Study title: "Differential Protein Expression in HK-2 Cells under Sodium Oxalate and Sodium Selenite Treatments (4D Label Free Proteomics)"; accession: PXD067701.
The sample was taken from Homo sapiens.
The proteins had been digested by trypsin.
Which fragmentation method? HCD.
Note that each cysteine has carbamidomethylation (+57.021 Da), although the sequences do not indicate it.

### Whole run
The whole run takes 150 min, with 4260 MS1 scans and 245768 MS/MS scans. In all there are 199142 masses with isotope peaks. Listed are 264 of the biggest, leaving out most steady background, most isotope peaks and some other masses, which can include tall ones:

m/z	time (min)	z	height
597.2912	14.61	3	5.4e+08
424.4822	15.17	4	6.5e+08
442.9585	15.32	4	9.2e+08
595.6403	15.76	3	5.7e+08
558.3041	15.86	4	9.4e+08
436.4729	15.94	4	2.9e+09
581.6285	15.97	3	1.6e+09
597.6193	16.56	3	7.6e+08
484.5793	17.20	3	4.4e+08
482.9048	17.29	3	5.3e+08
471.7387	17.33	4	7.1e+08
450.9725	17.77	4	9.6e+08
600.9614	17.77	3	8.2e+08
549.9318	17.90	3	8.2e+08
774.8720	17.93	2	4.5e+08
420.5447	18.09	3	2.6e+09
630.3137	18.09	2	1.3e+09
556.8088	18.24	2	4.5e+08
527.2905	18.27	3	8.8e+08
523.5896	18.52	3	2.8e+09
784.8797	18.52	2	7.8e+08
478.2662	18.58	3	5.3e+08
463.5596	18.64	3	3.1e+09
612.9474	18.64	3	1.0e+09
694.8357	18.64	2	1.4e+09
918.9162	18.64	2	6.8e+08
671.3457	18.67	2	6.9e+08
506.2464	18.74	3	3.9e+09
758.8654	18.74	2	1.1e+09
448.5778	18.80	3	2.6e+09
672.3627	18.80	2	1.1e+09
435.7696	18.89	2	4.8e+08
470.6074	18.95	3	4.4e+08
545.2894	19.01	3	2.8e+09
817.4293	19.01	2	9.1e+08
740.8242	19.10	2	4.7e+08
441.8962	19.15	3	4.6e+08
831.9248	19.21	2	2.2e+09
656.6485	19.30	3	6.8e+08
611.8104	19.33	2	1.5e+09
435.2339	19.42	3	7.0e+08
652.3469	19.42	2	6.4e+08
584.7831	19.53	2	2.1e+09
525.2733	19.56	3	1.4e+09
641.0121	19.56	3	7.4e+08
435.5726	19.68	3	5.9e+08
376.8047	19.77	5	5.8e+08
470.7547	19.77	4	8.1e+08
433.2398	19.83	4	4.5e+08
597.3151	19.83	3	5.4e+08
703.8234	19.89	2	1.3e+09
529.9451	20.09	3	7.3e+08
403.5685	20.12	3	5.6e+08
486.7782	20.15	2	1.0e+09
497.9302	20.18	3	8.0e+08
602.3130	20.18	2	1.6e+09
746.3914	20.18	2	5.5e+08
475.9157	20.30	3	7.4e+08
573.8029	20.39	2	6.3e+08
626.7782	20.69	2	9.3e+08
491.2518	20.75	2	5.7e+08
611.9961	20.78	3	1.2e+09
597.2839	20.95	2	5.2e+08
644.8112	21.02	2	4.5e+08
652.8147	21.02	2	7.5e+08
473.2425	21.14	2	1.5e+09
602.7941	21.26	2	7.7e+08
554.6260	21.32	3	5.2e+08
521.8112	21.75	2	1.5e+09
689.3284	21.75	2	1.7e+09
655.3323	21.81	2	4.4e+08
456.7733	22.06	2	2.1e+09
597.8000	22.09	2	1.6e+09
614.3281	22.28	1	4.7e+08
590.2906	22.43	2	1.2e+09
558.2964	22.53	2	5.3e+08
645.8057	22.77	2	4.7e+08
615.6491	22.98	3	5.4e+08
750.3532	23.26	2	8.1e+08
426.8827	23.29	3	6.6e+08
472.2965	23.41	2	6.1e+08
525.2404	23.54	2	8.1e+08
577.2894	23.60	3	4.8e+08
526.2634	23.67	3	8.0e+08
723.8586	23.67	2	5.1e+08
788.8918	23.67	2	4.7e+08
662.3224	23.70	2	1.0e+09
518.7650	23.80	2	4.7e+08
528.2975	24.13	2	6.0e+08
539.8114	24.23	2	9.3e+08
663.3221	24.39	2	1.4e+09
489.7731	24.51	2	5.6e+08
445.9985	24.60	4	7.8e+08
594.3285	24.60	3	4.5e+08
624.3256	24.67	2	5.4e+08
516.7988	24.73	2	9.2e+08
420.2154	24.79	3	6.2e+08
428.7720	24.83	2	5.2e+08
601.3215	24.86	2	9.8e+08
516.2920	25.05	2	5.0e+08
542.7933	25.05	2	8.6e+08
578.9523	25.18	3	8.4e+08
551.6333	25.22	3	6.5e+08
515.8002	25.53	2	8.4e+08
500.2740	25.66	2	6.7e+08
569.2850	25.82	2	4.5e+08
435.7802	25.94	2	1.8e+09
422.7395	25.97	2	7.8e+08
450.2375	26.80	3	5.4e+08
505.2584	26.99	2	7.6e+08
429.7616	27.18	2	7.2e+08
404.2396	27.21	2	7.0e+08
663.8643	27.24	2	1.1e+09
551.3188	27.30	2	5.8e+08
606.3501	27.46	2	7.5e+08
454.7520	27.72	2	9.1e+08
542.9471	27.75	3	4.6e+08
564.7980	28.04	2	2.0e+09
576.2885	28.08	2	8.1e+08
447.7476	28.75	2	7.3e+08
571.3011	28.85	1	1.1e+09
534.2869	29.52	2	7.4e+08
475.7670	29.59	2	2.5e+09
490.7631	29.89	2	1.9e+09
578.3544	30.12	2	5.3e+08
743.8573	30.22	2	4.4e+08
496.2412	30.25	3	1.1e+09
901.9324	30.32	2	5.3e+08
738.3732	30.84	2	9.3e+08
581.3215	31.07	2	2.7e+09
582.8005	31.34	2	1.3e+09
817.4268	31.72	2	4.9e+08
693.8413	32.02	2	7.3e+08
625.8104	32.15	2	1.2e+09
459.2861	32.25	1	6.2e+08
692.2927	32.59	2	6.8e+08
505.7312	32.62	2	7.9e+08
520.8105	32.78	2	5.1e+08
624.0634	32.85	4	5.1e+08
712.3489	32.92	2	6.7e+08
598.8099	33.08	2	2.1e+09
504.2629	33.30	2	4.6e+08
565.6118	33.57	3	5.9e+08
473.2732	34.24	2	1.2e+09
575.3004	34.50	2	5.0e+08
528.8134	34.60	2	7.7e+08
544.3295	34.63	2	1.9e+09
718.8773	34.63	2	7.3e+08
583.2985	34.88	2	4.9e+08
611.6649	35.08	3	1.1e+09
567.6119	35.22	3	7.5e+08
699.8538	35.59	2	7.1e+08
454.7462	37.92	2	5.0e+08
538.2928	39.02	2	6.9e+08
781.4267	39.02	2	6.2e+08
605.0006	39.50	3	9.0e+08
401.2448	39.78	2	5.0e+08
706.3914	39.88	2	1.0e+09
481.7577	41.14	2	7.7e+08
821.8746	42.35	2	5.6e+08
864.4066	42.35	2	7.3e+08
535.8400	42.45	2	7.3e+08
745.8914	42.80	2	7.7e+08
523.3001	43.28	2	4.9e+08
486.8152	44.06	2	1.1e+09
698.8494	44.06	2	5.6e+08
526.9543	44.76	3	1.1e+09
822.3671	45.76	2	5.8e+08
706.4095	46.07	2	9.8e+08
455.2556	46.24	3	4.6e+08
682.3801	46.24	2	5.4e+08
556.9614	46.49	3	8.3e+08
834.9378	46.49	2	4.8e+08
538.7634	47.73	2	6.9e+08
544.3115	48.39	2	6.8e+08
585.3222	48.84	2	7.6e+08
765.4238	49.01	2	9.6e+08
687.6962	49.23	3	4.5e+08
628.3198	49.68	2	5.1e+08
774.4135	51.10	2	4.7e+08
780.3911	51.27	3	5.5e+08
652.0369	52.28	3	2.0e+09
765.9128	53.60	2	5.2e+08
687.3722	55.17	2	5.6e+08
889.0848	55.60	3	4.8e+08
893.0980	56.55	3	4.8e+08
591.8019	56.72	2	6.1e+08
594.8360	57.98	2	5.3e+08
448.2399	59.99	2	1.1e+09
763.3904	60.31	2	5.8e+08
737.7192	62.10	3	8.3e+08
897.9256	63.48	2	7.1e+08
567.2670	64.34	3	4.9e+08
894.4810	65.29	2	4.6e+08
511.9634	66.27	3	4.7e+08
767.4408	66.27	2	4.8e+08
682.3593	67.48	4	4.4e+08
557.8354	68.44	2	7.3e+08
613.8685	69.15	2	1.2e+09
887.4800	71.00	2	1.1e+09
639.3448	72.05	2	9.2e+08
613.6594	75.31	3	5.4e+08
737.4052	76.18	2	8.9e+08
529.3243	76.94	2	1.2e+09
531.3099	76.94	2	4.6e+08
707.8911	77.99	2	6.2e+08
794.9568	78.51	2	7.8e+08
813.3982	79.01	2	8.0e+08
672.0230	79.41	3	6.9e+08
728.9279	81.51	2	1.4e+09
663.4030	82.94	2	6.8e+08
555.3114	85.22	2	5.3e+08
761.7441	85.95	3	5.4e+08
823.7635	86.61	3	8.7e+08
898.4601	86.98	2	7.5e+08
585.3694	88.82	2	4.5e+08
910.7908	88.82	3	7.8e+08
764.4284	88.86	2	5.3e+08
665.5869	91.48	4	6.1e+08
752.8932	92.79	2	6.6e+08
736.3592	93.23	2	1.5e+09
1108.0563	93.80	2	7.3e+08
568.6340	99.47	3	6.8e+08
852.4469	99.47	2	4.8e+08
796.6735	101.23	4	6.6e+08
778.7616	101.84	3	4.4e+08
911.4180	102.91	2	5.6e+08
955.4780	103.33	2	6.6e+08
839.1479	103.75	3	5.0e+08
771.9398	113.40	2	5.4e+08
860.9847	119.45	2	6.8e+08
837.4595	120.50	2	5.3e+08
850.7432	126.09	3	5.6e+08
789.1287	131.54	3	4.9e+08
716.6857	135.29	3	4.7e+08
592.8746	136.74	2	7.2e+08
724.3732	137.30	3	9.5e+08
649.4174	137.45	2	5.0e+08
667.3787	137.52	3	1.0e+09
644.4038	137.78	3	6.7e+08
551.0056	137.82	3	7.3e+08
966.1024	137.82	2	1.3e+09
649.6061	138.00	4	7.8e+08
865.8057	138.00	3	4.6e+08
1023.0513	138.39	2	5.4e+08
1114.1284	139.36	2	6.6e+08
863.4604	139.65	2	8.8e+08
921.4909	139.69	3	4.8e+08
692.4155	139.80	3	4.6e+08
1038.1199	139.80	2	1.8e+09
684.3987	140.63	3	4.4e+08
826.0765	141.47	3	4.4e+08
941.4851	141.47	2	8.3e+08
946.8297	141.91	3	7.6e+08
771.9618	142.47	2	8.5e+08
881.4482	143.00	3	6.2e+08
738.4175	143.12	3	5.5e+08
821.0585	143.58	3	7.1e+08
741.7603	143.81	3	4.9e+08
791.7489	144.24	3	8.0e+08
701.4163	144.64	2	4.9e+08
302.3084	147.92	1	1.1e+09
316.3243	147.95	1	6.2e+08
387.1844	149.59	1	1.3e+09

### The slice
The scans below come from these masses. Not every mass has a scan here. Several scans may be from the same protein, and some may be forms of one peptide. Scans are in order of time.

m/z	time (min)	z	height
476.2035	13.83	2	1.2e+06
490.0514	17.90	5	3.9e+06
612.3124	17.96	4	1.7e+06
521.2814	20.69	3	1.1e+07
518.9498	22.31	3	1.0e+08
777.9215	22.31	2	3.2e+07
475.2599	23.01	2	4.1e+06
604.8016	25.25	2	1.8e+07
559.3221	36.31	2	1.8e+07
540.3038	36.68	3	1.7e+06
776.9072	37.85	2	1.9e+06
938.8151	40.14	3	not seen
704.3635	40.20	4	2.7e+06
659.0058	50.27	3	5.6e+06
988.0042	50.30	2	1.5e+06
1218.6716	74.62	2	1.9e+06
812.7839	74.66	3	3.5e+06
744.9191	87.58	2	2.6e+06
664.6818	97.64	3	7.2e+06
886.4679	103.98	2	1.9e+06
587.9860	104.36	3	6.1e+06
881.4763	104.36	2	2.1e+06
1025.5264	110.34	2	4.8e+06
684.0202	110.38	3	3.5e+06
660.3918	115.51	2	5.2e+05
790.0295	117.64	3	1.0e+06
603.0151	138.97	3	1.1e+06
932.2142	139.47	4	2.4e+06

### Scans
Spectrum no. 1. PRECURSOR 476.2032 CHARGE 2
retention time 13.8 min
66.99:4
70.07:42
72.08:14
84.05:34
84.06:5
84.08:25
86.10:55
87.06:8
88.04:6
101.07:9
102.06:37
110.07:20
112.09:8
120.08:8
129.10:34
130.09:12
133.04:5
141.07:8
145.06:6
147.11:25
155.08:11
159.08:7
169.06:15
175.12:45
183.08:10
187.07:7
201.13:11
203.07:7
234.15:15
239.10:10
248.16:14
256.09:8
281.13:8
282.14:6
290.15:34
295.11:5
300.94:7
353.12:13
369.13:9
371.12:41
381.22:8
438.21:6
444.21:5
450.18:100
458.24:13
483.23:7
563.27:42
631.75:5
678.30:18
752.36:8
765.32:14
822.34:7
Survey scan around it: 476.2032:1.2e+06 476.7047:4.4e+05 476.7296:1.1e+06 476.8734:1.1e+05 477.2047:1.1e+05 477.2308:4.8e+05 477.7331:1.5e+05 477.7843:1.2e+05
Fragment matches: [(175.12, "y1"), (290.15, "y2"), (450.18, "y3"), (563.27, "y4"), (282.14, "y4++"), (678.30, "y5"), (765.32, "y6"), (822.34, "y7"), (187.07, "b2"), (169.06, "b2-H2O"), (256.09, "b3-H2O"), (371.12, "b4-H2O"), (102.06, "a1"), (159.08, "a2"), (145.06, "internal GS"), (203.07, "internal SD"), (84.05, "Imm-E-H2O"), (86.10, "Imm-L/I"), (88.04, "Imm-D"), (112.09, "Imm-R-NH3"), (133.04, "Imm-C(cam)")]
Leading candidate: EGSDLCDR 0.99
Source protein: Dolichyl-diphosphooligosaccharide--protein glycosyltransferase subunit 1 (RPN1, P04843)

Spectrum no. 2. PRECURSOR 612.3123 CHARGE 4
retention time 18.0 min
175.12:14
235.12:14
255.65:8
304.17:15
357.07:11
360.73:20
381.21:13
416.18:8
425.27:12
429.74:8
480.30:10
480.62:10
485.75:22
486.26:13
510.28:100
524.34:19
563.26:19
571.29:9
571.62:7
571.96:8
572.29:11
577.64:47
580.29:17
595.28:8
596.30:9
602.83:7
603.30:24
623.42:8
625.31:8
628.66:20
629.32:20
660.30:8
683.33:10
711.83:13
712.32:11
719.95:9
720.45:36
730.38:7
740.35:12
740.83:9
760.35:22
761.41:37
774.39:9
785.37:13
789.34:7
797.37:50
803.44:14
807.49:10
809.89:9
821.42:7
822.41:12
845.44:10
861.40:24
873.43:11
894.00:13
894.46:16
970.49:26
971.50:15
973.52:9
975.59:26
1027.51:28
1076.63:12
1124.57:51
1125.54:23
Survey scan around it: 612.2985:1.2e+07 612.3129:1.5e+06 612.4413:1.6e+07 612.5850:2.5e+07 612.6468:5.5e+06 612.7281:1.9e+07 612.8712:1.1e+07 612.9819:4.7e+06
Fragment matches: [(785.37, "y7"), (625.31, "y11++"), (774.39, "y14++"), (845.44, "y16++"), (596.30, "y17+++"), (628.66, "y18+++"), (416.18, "b4"), (563.26, "b5"), (660.30, "b6"), (1027.51, "b20++"), (822.41, "b16-H2O++")]
Leading candidate: GDKDFPPAAAQVAHQKPHASMDK 0.90
Source protein: Death-associated protein 1 (DAP, P51397)

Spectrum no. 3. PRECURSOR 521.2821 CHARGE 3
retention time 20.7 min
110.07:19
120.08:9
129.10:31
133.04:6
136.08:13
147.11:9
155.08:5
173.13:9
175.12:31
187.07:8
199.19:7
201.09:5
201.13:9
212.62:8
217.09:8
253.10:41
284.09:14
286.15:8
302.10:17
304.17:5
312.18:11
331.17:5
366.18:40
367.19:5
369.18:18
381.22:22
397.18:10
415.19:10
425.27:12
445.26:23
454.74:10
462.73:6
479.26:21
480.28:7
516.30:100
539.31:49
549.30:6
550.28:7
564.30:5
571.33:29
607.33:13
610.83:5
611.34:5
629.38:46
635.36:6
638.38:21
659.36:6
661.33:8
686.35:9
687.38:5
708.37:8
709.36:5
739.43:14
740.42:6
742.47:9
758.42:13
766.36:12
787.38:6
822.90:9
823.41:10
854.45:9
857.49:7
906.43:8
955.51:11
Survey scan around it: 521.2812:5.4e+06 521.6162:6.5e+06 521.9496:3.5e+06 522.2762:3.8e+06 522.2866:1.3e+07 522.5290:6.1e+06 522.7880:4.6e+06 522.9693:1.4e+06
Fragment matches: [(175.12, "y1"), (312.18, "y2"), (425.27, "y3"), (539.31, "y4"), (638.38, "y5"), (739.43, "y6"), (854.45, "y7"), (955.51, "y8"), (253.10, "b2"), (366.18, "b3"), (479.26, "b4"), (607.33, "b5"), (304.17, "b5++"), (708.37, "b6"), (823.41, "b7"), (462.73, "b8++"), (906.43, "b8-H2O"), (110.07, "Imm-H")]
Leading candidate: DHLIQTDTVNLHR 0.99
Source protein: Ras-related protein Rab-9A (RAB9A, P51151)

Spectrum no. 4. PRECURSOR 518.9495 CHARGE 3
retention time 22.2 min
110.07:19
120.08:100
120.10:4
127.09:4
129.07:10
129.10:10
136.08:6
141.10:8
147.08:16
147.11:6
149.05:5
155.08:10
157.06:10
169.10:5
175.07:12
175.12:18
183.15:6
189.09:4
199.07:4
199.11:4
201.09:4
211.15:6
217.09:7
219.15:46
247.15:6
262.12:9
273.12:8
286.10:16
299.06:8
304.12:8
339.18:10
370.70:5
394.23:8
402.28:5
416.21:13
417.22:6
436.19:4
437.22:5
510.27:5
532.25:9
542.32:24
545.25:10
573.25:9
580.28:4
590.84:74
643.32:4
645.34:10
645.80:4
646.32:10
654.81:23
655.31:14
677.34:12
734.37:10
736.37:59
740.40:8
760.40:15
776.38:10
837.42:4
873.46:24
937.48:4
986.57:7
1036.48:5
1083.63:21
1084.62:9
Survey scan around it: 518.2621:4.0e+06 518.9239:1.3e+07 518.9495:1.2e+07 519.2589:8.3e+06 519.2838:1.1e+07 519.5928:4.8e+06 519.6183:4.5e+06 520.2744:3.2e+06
Fragment matches: [(175.12, "y1"), (402.28, "y3"), (760.40, "y6"), (986.57, "y8"), (1083.63, "y9"), (542.32, "y9++"), (590.84, "y10++"), (175.07, "b2"), (304.12, "b3"), (157.06, "b2-H2O"), (286.10, "b3-H2O"), (147.08, "a2")]
Leading candidate: SSEAPPLINEDVKR 0.99
Source protein: Dolichyl-diphosphooligosaccharide--protein glycosyltransferase subunit 1 (RPN1, P04843)

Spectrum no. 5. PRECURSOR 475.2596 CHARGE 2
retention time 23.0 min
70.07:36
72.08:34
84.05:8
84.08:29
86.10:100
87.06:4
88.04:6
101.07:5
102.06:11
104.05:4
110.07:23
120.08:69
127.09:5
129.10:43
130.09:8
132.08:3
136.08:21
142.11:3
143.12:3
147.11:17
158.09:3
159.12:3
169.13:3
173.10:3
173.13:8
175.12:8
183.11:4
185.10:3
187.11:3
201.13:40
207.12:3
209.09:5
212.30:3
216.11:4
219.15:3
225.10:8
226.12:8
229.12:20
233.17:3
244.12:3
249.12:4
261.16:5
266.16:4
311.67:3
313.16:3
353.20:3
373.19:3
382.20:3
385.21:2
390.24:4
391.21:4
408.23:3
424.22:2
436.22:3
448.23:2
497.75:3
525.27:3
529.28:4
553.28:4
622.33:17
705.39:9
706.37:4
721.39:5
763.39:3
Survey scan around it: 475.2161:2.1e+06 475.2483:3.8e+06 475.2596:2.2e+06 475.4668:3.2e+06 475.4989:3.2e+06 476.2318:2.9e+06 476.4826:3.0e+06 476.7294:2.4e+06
Fragment matches: [(147.11, "y1"), (424.22, "y3"), (525.27, "y4"), (622.33, "y5"), (311.67, "y5++"), (229.12, "b2"), (129.10, "y1-H2O"), (130.09, "y1-NH3"), (88.04, "a1"), (201.13, "a2"), (70.07, "Imm-P"), (72.08, "Imm-V"), (84.08, "Imm-K-NH3"), (86.10, "Imm-L/I"), (87.06, "Imm-N"), (136.08, "Imm-Y")]
Leading candidate: DIVPTNYK 0.70
Source protein: Peroxisomal membrane protein PMP34 (SLC25A17, O43808), if the peptide is right

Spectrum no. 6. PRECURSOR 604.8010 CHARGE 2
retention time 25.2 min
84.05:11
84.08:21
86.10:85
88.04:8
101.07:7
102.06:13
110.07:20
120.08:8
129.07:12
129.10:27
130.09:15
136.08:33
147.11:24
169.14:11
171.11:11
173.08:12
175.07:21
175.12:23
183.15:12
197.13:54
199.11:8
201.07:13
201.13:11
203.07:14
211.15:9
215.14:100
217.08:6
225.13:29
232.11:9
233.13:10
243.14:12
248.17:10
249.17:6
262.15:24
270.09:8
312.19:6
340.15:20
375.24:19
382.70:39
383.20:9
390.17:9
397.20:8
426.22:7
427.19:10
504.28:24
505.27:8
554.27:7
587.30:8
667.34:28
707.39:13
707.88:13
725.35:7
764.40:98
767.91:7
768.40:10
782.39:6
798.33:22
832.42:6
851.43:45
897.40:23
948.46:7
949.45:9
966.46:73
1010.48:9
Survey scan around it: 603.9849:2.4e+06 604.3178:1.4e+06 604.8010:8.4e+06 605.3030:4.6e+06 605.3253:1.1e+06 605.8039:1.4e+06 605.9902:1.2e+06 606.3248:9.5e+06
Fragment matches: [(175.12, "y1"), (262.15, "y2"), (375.24, "y3"), (504.28, "y4"), (764.40, "y6"), (382.70, "y6++"), (851.43, "y7"), (966.46, "y8"), (243.14, "b2"), (948.46, "y8-H2O"), (225.13, "b2-H2O"), (340.15, "b3-H2O"), (427.19, "b4-H2O"), (102.06, "a1"), (215.14, "a2"), (175.07, "internal DS-CO"), (201.13, "internal IS"), (203.07, "internal DS"), (84.05, "Imm-E-H2O"), (86.10, "Imm-L/I"), (88.04, "Imm-D"), (136.08, "Imm-Y")]
Leading candidate: EIDSPYEISR 0.99
Source protein: Dolichyl-diphosphooligosaccharide--protein glycosyltransferase subunit 1 (RPN1, P04843)

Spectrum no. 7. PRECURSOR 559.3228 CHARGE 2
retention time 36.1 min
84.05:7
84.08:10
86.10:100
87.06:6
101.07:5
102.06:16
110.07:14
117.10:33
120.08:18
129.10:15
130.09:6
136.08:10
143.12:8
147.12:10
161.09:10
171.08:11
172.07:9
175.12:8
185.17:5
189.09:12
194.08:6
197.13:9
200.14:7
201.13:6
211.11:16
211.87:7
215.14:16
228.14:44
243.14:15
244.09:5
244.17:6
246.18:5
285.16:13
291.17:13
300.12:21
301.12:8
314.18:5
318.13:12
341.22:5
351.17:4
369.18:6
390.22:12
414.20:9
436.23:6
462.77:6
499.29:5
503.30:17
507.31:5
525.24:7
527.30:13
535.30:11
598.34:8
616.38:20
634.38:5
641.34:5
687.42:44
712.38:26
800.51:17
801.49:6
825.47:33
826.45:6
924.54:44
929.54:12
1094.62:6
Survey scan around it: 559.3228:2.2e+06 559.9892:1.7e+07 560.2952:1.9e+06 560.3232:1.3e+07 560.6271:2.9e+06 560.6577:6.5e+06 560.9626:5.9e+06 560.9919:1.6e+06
Fragment matches: [(175.12, "y1"), (503.30, "y4"), (616.38, "y5"), (687.42, "y6"), (800.51, "y7"), (929.54, "y8"), (189.09, "b2"), (318.13, "b3"), (171.08, "b2-H2O"), (300.12, "b3-H2O"), (161.09, "a2"), (314.18, "internal EIA"), (84.05, "Imm-E-H2O"), (86.10, "Imm-L/I"), (101.07, "Imm-Q"), (102.06, "Imm-E")]
Leading candidate: TSEIALLQSR 0.99
Source protein: Dolichyl-diphosphooligosaccharide--protein glycosyltransferase subunit 1 (RPN1, P04843)

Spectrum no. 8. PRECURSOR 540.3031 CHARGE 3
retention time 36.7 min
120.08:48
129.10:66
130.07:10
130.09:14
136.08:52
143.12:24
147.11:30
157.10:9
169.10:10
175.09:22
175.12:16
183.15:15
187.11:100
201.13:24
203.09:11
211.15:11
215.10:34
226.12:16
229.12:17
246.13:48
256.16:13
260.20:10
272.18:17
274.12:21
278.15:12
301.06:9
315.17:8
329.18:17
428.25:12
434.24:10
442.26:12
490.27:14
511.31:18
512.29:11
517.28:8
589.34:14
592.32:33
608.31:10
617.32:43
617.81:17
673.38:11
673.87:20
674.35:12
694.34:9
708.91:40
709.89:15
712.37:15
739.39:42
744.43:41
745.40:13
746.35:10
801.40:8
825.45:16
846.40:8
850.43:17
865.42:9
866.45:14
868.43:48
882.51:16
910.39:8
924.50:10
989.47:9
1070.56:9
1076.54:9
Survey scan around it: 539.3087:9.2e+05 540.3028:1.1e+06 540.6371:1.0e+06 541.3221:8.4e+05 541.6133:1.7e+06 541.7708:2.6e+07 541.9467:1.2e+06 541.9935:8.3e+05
Fragment matches: [(175.12, "y1"), (272.18, "y2"), (511.31, "y5"), (673.38, "y12++"), (708.91, "y13++"), (744.43, "y14++"), (203.09, "b2"), (274.12, "b3"), (490.27, "b9++"), (674.35, "b13++"), (175.09, "a2"), (246.13, "a3")]
Leading candidate: MAALRPPLEEPAAPR 0.99
Source protein: RNA-binding protein 42 (RBM42, Q9BTD8)

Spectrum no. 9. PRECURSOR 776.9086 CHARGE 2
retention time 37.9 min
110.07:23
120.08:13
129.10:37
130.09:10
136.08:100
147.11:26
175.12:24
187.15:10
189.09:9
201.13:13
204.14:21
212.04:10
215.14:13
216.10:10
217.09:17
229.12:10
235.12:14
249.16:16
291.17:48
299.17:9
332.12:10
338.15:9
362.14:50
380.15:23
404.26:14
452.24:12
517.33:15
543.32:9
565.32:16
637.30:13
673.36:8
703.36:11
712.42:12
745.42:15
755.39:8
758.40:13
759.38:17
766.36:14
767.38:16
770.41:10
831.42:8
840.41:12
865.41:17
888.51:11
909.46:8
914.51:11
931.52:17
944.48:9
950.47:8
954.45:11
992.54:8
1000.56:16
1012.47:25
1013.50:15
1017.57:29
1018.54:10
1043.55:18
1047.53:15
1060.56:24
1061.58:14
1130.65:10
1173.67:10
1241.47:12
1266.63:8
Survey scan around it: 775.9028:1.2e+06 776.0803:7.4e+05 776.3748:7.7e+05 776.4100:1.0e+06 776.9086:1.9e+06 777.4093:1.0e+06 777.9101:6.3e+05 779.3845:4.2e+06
Fragment matches: [(147.11, "y1"), (204.14, "y2"), (291.17, "y3"), (404.26, "y4"), (517.33, "y5"), (931.52, "y8"), (1060.56, "y9"), (1173.67, "y10"), (217.09, "b2"), (380.15, "b3"), (129.10, "y1-H2O"), (130.09, "y1-NH3"), (914.51, "y8-NH3"), (1043.55, "y9-NH3"), (362.14, "b3-H2O"), (189.09, "a2"), (136.08, "Imm-Y")]
Leading candidate: DTYIENEK[+43.0058]LISGK 0.85
Source protein: Dolichyl-diphosphooligosaccharide--protein glycosyltransferase subunit 1 (RPN1, P04843)

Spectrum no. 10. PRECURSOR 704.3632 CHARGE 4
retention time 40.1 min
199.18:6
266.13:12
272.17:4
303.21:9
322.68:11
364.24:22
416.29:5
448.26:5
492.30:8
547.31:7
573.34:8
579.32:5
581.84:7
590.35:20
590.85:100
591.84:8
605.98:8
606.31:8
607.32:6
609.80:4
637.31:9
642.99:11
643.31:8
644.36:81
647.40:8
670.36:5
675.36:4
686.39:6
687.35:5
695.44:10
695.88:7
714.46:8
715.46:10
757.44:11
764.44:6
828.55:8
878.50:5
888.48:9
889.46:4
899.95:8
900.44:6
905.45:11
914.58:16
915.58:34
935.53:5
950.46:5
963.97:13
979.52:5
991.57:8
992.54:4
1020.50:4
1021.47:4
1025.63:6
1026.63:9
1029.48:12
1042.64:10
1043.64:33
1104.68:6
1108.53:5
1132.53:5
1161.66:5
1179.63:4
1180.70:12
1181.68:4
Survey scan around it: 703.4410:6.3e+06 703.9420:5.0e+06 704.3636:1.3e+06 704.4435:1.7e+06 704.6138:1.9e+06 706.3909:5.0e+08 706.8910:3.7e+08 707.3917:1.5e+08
Fragment matches: [(272.17, "y2"), (547.31, "y4"), (644.36, "y5"), (322.68, "y5++"), (757.44, "y6"), (888.48, "y7"), (1132.53, "b9"), (899.95, "b15++"), (963.97, "b16++"), (642.99, "b16+++"), (1029.48, "b17++"), (606.31, "b10-H2O++"), (1020.50, "b17-H2O++")]
Leading candidate: DEVDRKPEYPKPDTQQMIPFQPR 0.90
Source protein: Cleavage stimulation factor subunit 3 (CSTF3, Q12996)

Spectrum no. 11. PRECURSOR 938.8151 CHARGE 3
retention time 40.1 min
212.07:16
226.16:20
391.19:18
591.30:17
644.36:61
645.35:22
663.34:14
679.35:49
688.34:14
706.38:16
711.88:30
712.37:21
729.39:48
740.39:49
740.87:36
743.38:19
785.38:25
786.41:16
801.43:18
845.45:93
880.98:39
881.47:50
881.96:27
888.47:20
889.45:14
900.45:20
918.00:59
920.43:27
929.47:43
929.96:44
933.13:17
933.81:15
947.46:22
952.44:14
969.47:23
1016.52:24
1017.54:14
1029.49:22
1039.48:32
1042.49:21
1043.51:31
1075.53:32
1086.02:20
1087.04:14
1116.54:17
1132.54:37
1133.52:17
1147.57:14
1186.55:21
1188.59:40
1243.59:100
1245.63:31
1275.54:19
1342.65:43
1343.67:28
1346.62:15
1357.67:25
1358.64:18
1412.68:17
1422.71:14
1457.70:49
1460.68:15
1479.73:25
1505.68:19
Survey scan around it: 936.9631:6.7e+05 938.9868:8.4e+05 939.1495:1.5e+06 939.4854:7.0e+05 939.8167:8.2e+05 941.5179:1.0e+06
The same neutral mass as scan 10, at another charge and at about the same time. Recurring here: scan 10's b9, b17++, y5 and y7.
Fragment matches: [(644.36, "y5"), (888.47, "y7"), (1016.52, "y8"), (1245.63, "y10"), (1457.70, "y12"), (969.47, "b8"), (1132.54, "b9"), (1357.67, "b11"), (679.35, "b11++"), (785.38, "b13++"), (1029.49, "b17++"), (1086.02, "b18++"), (1342.65, "y11-H2O"), (952.44, "b8-NH3"), (933.13, "precursor-NH3+++"), (712.37, "internal PEYPKP")]
Leading candidate: DEVDRKPEYPKPDTQQMIPFQPR 0.90
Source protein: Cleavage stimulation factor subunit 3 (CSTF3, Q12996)

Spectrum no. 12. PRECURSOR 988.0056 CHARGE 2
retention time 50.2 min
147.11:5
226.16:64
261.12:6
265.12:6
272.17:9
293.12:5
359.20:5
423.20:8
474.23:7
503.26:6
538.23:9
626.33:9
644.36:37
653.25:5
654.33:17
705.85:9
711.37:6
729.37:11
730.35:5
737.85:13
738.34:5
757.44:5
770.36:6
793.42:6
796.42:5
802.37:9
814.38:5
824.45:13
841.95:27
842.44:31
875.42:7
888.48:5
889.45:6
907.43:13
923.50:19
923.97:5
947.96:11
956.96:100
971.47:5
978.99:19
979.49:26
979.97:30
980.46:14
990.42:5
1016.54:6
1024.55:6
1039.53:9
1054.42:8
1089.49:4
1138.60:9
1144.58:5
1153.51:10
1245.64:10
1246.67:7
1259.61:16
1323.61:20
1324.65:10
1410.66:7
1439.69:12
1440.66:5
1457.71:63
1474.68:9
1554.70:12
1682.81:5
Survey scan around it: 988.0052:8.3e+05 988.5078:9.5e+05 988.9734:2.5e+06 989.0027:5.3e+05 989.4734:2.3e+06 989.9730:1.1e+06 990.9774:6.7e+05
Against scan 11, the neutral mass is about 839.43 Da lighter. Shared peaks include scan 11's y5, y7, y8, y10 and y12. Shifted by that mass: that scan's b9 to 293.12 (b2 here).
Fragment matches: [(272.17, "y2"), (644.36, "y5"), (757.44, "y6"), (888.48, "y7"), (1016.54, "y8"), (1144.58, "y9"), (1245.64, "y10"), (1457.71, "y12"), (729.37, "y12++"), (793.42, "y13++"), (841.95, "y14++"), (293.12, "b2"), (730.35, "b6"), (1439.69, "y12-H2O"), (814.38, "b7-NH3"), (1410.66, "b12-H2O"), (705.85, "b12-H2O++"), (265.12, "a2"), (978.99, "precursor-H2O++"), (979.49, "precursor-NH3++"), (842.44, "y14++ isotope")]
Leading candidate: EYPKPDTQQMIPFQPR 0.99
Source protein: Cleavage stimulation factor subunit 3 (CSTF3, Q12996)

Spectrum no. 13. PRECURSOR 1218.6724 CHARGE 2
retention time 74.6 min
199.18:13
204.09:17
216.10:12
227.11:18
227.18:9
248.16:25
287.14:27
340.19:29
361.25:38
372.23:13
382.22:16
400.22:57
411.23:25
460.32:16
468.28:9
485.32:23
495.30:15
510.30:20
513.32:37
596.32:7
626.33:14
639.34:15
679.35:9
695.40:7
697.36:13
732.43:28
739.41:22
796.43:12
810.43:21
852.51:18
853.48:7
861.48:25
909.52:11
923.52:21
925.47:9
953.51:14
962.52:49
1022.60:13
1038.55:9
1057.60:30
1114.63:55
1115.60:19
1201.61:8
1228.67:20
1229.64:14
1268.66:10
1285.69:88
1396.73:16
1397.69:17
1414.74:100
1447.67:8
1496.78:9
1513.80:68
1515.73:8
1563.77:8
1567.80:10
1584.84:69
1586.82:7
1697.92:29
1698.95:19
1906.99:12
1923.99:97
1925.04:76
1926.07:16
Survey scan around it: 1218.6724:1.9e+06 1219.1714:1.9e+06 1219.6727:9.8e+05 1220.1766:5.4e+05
Fragment matches: [(248.16, "y2"), (361.25, "y3"), (460.32, "y4"), (732.43, "y7"), (861.48, "y8"), (1057.60, "y10"), (1114.63, "y11"), (1228.67, "y12"), (1285.69, "y13"), (1414.74, "y14"), (1513.80, "y15"), (1584.84, "y16"), (1697.92, "y17"), (962.52, "y19++"), (227.18, "b2"), (513.32, "b6"), (739.41, "b8"), (923.52, "b10"), (1022.60, "b11"), (1268.66, "y13-NH3"), (1396.73, "y14-H2O"), (1397.69, "y14-NH3"), (1496.78, "y15-NH3"), (1567.80, "y16-NH3"), (1906.99, "y19-NH3"), (953.51, "y19-H2O++"), (495.30, "b6-H2O"), (199.18, "a2"), (485.32, "a6"), (216.10, "internal TGG"), (227.11, "internal PE"), (287.14, "internal TGGA"), (340.19, "internal PEL"), (411.23, "internal APEL"), (510.30, "internal PELAV"), (639.34, "internal PELAVE")]
Leading candidate: IITGGAPELAVEGNGPVESNAVLTK 0.99
Source protein: Cleavage stimulation factor subunit 3 (CSTF3, Q12996)

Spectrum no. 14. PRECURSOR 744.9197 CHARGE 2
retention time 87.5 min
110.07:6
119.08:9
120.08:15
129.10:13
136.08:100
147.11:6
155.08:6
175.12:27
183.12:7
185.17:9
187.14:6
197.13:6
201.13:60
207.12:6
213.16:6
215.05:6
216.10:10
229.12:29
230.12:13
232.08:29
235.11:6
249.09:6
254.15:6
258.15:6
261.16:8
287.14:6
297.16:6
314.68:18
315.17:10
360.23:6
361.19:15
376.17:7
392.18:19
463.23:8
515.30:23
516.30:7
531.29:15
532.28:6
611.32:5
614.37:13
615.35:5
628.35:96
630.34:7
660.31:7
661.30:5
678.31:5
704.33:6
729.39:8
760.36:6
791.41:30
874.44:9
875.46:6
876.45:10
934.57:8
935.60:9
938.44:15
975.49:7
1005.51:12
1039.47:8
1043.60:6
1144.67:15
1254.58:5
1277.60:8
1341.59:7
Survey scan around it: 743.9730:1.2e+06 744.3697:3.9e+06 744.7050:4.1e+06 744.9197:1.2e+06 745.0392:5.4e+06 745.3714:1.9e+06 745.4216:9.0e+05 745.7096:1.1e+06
Fragment matches: [(147.11, "y1"), (261.16, "y2"), (360.23, "y3"), (1144.67, "y10"), (232.08, "b2"), (129.10, "y1-H2O")]
Leading candidate: ACITEQVLTLVNK 0.80
Source protein: Dolichyl-diphosphooligosaccharide--protein glycosyltransferase subunit 1 (RPN1, P04843), if the peptide is right

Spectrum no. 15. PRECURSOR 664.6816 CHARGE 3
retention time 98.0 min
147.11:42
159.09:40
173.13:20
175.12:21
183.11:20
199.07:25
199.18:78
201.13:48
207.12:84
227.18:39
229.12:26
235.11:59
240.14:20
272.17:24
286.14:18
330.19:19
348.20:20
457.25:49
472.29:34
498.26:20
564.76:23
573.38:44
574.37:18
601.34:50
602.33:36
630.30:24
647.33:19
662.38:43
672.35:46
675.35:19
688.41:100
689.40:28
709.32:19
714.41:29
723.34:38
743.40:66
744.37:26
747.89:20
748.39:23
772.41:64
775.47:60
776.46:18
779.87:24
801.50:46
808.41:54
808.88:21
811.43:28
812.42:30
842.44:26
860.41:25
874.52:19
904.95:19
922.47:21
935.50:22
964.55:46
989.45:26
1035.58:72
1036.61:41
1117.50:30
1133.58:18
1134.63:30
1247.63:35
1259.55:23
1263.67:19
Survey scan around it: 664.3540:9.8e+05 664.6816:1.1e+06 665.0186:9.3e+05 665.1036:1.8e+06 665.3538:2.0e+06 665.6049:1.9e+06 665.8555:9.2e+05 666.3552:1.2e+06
Fragment matches: [(147.11, "y1"), (662.38, "y6"), (775.47, "y7"), (874.52, "y8"), (922.47, "y16++"), (860.41, "b7"), (989.45, "b8"), (1117.50, "b9")]
Leading candidate: FVDHVFDEQVIDSLTVK isolated at M+1 0.55; FVDHVFDEQ[+0.9840]VIDSLTVK 0.15
Source protein: Dolichyl-diphosphooligosaccharide--protein glycosyltransferase subunit 1 (RPN1, P04843), if the peptide is right

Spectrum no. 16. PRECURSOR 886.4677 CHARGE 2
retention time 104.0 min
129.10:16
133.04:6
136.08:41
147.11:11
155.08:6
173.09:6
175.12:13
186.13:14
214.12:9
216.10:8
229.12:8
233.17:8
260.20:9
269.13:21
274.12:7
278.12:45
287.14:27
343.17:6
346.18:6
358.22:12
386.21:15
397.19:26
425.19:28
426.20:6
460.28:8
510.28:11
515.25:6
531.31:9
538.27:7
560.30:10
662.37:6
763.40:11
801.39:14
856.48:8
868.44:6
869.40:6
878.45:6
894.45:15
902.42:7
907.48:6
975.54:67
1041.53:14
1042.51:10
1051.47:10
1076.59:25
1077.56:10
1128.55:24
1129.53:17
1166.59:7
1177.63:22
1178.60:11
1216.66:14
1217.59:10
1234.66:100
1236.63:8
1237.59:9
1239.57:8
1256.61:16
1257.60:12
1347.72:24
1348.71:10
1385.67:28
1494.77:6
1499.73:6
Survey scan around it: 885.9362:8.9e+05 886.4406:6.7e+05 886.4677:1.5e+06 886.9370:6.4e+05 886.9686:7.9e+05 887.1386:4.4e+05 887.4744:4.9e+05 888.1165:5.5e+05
Fragment matches: [(175.12, "y1"), (975.54, "y8"), (1076.59, "y9"), (1177.63, "y10"), (1234.66, "y11"), (1347.72, "y12"), (278.12, "b3"), (425.19, "b4"), (538.27, "b5"), (894.45, "b9"), (1216.66, "y11-H2O"), (397.19, "a4"), (510.28, "a5"), (136.08, "Imm-Y")]
Leading candidate: GGYFIGTTPNSFELIR 0.99
Source protein: mRNA cap guanine-N(7) methyltransferase (RNMT, O43148)

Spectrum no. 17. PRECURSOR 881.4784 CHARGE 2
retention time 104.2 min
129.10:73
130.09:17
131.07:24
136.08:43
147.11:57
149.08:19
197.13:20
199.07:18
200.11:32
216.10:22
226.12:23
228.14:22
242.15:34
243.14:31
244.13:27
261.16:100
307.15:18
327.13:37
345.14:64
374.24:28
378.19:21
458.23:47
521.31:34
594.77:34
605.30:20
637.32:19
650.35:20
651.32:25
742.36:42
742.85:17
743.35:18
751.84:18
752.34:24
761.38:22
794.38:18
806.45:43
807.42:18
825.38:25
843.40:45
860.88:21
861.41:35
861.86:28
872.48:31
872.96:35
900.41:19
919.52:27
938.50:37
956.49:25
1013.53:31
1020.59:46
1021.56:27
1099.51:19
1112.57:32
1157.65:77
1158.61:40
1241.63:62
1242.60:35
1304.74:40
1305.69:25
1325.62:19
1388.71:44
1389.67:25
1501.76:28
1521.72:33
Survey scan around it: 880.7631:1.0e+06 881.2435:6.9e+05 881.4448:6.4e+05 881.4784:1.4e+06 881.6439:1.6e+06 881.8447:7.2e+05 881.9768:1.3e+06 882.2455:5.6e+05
Fragment matches: [(261.16, "y2"), (374.24, "y3"), (521.31, "y4"), (650.35, "y5"), (806.45, "y7"), (919.52, "y8"), (1020.59, "y9"), (1157.65, "y10"), (345.14, "b3"), (458.23, "b4"), (605.30, "b5"), (742.36, "b6"), (843.40, "b7"), (956.49, "b8"), (1013.53, "b9"), (1112.57, "b10"), (1241.63, "b11"), (1388.71, "b12"), (1501.76, "b13"), (129.10, "y1-H2O"), (130.09, "y1-NH3"), (244.13, "y2-NH3"), (199.07, "b2-H2O"), (327.13, "b3-H2O"), (825.38, "b7-H2O"), (938.50, "b8-H2O"), (872.48, "precursor-H2O++"), (872.96, "precursor-NH3++"), (228.14, "internal LN"), (242.15, "internal QL")]
Leading candidate: DTQLFHTIGVEFLNK 0.99
Source protein: Ras-related protein Rab-9A (RAB9A, P51151)

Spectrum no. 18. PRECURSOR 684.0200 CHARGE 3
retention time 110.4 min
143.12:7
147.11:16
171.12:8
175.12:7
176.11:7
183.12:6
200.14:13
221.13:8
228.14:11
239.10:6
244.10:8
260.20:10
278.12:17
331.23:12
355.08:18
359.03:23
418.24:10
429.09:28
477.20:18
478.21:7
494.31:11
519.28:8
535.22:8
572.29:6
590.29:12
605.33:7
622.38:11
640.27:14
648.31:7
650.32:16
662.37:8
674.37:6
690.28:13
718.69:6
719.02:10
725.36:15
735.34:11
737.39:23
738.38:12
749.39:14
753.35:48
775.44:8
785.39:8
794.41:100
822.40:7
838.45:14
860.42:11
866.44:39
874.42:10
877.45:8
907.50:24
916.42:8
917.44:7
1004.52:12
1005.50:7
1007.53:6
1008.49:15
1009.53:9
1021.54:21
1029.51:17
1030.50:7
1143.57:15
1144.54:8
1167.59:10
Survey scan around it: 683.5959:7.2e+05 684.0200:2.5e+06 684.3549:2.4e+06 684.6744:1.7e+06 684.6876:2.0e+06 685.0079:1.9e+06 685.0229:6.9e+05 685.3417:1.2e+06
Fragment matches: [(147.11, "y1"), (260.20, "y2"), (737.39, "y6"), (794.41, "y7"), (907.50, "y8"), (1021.54, "y9"), (590.29, "b5"), (753.35, "b6"), (866.44, "b7"), (1029.51, "b8"), (605.33, "y5-NH3"), (1004.52, "y9-NH3"), (1167.59, "y10-NH3"), (735.34, "b6-H2O"), (725.36, "a6"), (838.45, "a7"), (143.12, "internal LG-CO"), (171.12, "internal LG"), (200.14, "internal NL-CO"), (228.14, "internal NL"), (278.12, "internal YN"), (640.27, "internal PSYEY")]
Leading candidate: LPSYEYLYNLGDQYALK 0.99
Source protein: Dolichyl-diphosphooligosaccharide--protein glycosyltransferase subunit 1 (RPN1, P04843)

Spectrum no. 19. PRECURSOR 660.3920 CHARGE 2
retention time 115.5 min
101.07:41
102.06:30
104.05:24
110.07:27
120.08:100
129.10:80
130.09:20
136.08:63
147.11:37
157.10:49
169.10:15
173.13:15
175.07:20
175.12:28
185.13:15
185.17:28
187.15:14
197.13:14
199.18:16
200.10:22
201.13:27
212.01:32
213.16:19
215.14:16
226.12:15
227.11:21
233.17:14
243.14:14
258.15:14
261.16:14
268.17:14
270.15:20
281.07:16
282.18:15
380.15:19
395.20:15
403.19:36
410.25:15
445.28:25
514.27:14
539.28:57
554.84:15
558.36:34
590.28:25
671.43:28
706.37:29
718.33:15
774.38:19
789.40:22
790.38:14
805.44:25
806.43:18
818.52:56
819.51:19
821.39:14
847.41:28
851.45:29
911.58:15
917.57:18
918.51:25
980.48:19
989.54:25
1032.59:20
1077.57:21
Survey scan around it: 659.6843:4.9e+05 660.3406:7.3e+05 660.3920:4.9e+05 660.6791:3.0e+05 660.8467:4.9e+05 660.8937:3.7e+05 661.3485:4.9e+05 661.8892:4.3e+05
Fragment matches: [(147.11, "y1"), (445.28, "y5"), (558.36, "y6"), (671.43, "y7"), (818.52, "y8"), (917.57, "y9"), (175.07, "b2"), (129.10, "y1-H2O"), (130.09, "y1-NH3"), (201.13, "y2-NH3"), (270.15, "b3-H2O"), (120.08, "Imm-F")]
Leading candidate: SSLDVFIIGAVAK 0.99
Source protein: Peroxisomal membrane protein PMP34 (SLC25A17, O43808)

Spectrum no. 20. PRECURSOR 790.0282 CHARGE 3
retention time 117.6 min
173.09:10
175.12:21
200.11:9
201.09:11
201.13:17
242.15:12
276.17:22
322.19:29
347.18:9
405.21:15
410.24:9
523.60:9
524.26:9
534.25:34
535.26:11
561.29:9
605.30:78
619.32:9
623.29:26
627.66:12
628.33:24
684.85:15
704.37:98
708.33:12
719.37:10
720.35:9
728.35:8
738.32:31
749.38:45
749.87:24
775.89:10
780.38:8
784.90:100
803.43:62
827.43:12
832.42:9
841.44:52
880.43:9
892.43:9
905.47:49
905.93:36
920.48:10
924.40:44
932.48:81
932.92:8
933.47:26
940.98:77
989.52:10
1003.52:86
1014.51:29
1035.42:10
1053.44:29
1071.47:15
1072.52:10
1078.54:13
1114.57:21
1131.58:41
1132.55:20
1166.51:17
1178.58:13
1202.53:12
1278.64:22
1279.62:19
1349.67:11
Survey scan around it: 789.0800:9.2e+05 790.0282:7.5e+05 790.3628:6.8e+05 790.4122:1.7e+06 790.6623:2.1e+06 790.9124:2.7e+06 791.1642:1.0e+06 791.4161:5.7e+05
Fragment matches: [(175.12, "y1"), (322.19, "y2"), (623.29, "y5"), (738.32, "y6"), (924.40, "y7"), (1053.44, "y8"), (1166.51, "y9"), (1279.62, "y10"), (173.09, "b2"), (1202.53, "b12"), (1035.42, "y8-H2O")]
Leading candidate: TAAGSSWEDPSLLEWDADDFR 0.90
Source protein: RNA-binding protein 42 (RBM42, Q9BTD8)

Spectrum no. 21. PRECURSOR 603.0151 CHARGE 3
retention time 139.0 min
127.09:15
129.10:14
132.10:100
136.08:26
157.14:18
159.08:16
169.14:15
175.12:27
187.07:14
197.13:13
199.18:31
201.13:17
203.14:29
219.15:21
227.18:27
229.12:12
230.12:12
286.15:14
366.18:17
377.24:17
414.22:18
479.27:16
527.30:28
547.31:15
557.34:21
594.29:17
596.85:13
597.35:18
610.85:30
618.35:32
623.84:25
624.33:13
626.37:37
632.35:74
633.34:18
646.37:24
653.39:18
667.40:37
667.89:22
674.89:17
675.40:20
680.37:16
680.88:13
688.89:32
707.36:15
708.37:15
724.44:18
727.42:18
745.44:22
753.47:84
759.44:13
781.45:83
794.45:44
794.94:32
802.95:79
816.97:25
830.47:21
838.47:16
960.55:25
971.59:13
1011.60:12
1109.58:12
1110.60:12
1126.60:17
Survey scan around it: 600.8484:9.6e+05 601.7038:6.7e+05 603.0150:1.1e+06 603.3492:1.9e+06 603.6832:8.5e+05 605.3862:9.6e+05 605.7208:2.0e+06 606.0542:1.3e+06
Fragment matches: [(132.10, "y1"), (203.14, "y2"), (414.22, "b3"), (527.30, "b4"), (626.37, "b5"), (727.42, "b6"), (1011.60, "b8"), (632.35, "b10++"), (688.89, "b11++"), (745.44, "b12++"), (802.95, "b13++"), (838.47, "b14++"), (816.97, "y14-H2O++"), (623.84, "b10-NH3++"), (366.18, "internal IDH")]
Leading candidate: RQELVTK[+43.0058]IDHILDAL 0.85
Source protein: Dolichyl-diphosphooligosaccharide--protein glycosyltransferase subunit 1 (RPN1, P04843)

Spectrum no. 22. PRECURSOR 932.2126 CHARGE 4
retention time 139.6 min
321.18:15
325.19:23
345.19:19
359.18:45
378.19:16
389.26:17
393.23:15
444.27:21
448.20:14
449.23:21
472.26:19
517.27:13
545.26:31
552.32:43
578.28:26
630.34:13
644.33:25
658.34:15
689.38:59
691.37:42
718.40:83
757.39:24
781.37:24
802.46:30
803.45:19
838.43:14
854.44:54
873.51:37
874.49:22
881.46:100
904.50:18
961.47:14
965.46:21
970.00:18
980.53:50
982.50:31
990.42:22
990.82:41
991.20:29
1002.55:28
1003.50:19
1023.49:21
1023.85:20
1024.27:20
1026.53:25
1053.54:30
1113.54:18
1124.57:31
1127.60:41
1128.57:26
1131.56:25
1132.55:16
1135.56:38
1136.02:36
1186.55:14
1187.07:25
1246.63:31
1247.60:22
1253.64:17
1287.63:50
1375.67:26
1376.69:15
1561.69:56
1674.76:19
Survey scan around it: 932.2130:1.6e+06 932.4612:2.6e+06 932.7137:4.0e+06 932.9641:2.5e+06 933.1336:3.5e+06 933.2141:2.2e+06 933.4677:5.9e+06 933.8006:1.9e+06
Fragment matches: [(321.18, "y3"), (449.23, "y4"), (578.28, "y5"), (691.37, "y6"), (854.44, "y7"), (982.50, "y8"), (1053.54, "y9"), (1124.57, "y10"), (1253.64, "y11"), (378.19, "b3"), (965.46, "y8-NH3")]
Leading candidate: VMFAYEQCLLVLGHHPDIWYEAAQYLEQSSK 0.90
Source protein: Cleavage stimulation factor subunit 3 (CSTF3, Q12996)
Probably co-isolated: IPNFWVTTFVNHPQVSALLGEEDEEALHYLTR, charge 4, m/z 932.24; its peaks: b3 325.19, y3 389.26, b4 472.26, y4 552.32, b5 658.34, y5 689.38, y6 802.46, y8 1002.55, y10 1246.63, y11 1375.67

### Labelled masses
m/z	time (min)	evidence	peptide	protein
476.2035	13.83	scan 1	EGSDLCDR	RPN1
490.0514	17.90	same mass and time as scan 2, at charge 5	GDKDFPPAAAQVAHQKPHASMDK	DAP
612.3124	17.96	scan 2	GDKDFPPAAAQVAHQKPHASMDK	DAP
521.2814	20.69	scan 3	DHLIQTDTVNLHR	RAB9A
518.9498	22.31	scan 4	SSEAPPLINEDVKR	RPN1
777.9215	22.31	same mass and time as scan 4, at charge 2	SSEAPPLINEDVKR	RPN1
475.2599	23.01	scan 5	DIVPTNYK (uncertain)	SLC25A17, if the peptide is right
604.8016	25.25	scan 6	EIDSPYEISR	RPN1
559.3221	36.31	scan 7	TSEIALLQSR	RPN1
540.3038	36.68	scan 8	MAALRPPLEEPAAPR	RBM42
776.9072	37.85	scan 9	DTYIENEK[+43.0058]LISGK	RPN1
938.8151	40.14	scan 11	DEVDRKPEYPKPDTQQMIPFQPR	CSTF3
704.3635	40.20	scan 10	DEVDRKPEYPKPDTQQMIPFQPR	CSTF3
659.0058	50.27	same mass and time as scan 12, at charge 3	EYPKPDTQQMIPFQPR	CSTF3
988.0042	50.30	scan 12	EYPKPDTQQMIPFQPR	CSTF3
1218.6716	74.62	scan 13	IITGGAPELAVEGNGPVESNAVLTK	CSTF3
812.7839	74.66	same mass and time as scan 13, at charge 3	IITGGAPELAVEGNGPVESNAVLTK	CSTF3
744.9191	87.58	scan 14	ACITEQVLTLVNK (uncertain)	RPN1, if the peptide is right
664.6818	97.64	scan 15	FVDHVFDEQVIDSLTVK isolated at M+1 (uncertain)	RPN1, if the peptide is right
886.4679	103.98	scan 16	GGYFIGTTPNSFELIR	RNMT
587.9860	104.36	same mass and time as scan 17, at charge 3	DTQLFHTIGVEFLNK	RAB9A
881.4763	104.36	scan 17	DTQLFHTIGVEFLNK	RAB9A
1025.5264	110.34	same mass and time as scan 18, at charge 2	LPSYEYLYNLGDQYALK	RPN1
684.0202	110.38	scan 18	LPSYEYLYNLGDQYALK	RPN1
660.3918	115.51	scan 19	SSLDVFIIGAVAK	SLC25A17
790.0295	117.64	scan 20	TAAGSSWEDPSLLEWDADDFR	RBM42
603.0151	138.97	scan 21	RQELVTK[+43.0058]IDHILDAL	RPN1
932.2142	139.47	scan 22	VMFAYEQCLLVLGHHPDIWYEAAQYLEQSSK	CSTF3

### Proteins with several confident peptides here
- Scans 1, 4, 6, 7, 9, 18 and 21: 7 peptides of Dolichyl-diphosphooligosaccharide--protein glycosyltransferase subunit 1 (RPN1, P04843). These scans cover residues 25-38, 336-352, 382-391, 527-536, 540-547 and 580-607 of its 607 residues. Scans 14 and 15 may belong here too.
- Scans 3 and 17: 2 peptides of Ras-related protein Rab-9A (RAB9A, P51151). These scans cover residues 33-47 and 180-192 of its 201 residues.
- Scans 8 and 20: 2 peptides of RNA-binding protein 42 (RBM42, Q9BTD8). These scans cover residues 221-235 and 362-382 of its 480 residues.
- Scans 10, 11, 12, 13 and 22: 4 peptides of Cleavage stimulation factor subunit 3 (CSTF3, Q12996). These scans cover residues 276-306, 573-595 and 658-682 of its 717 residues.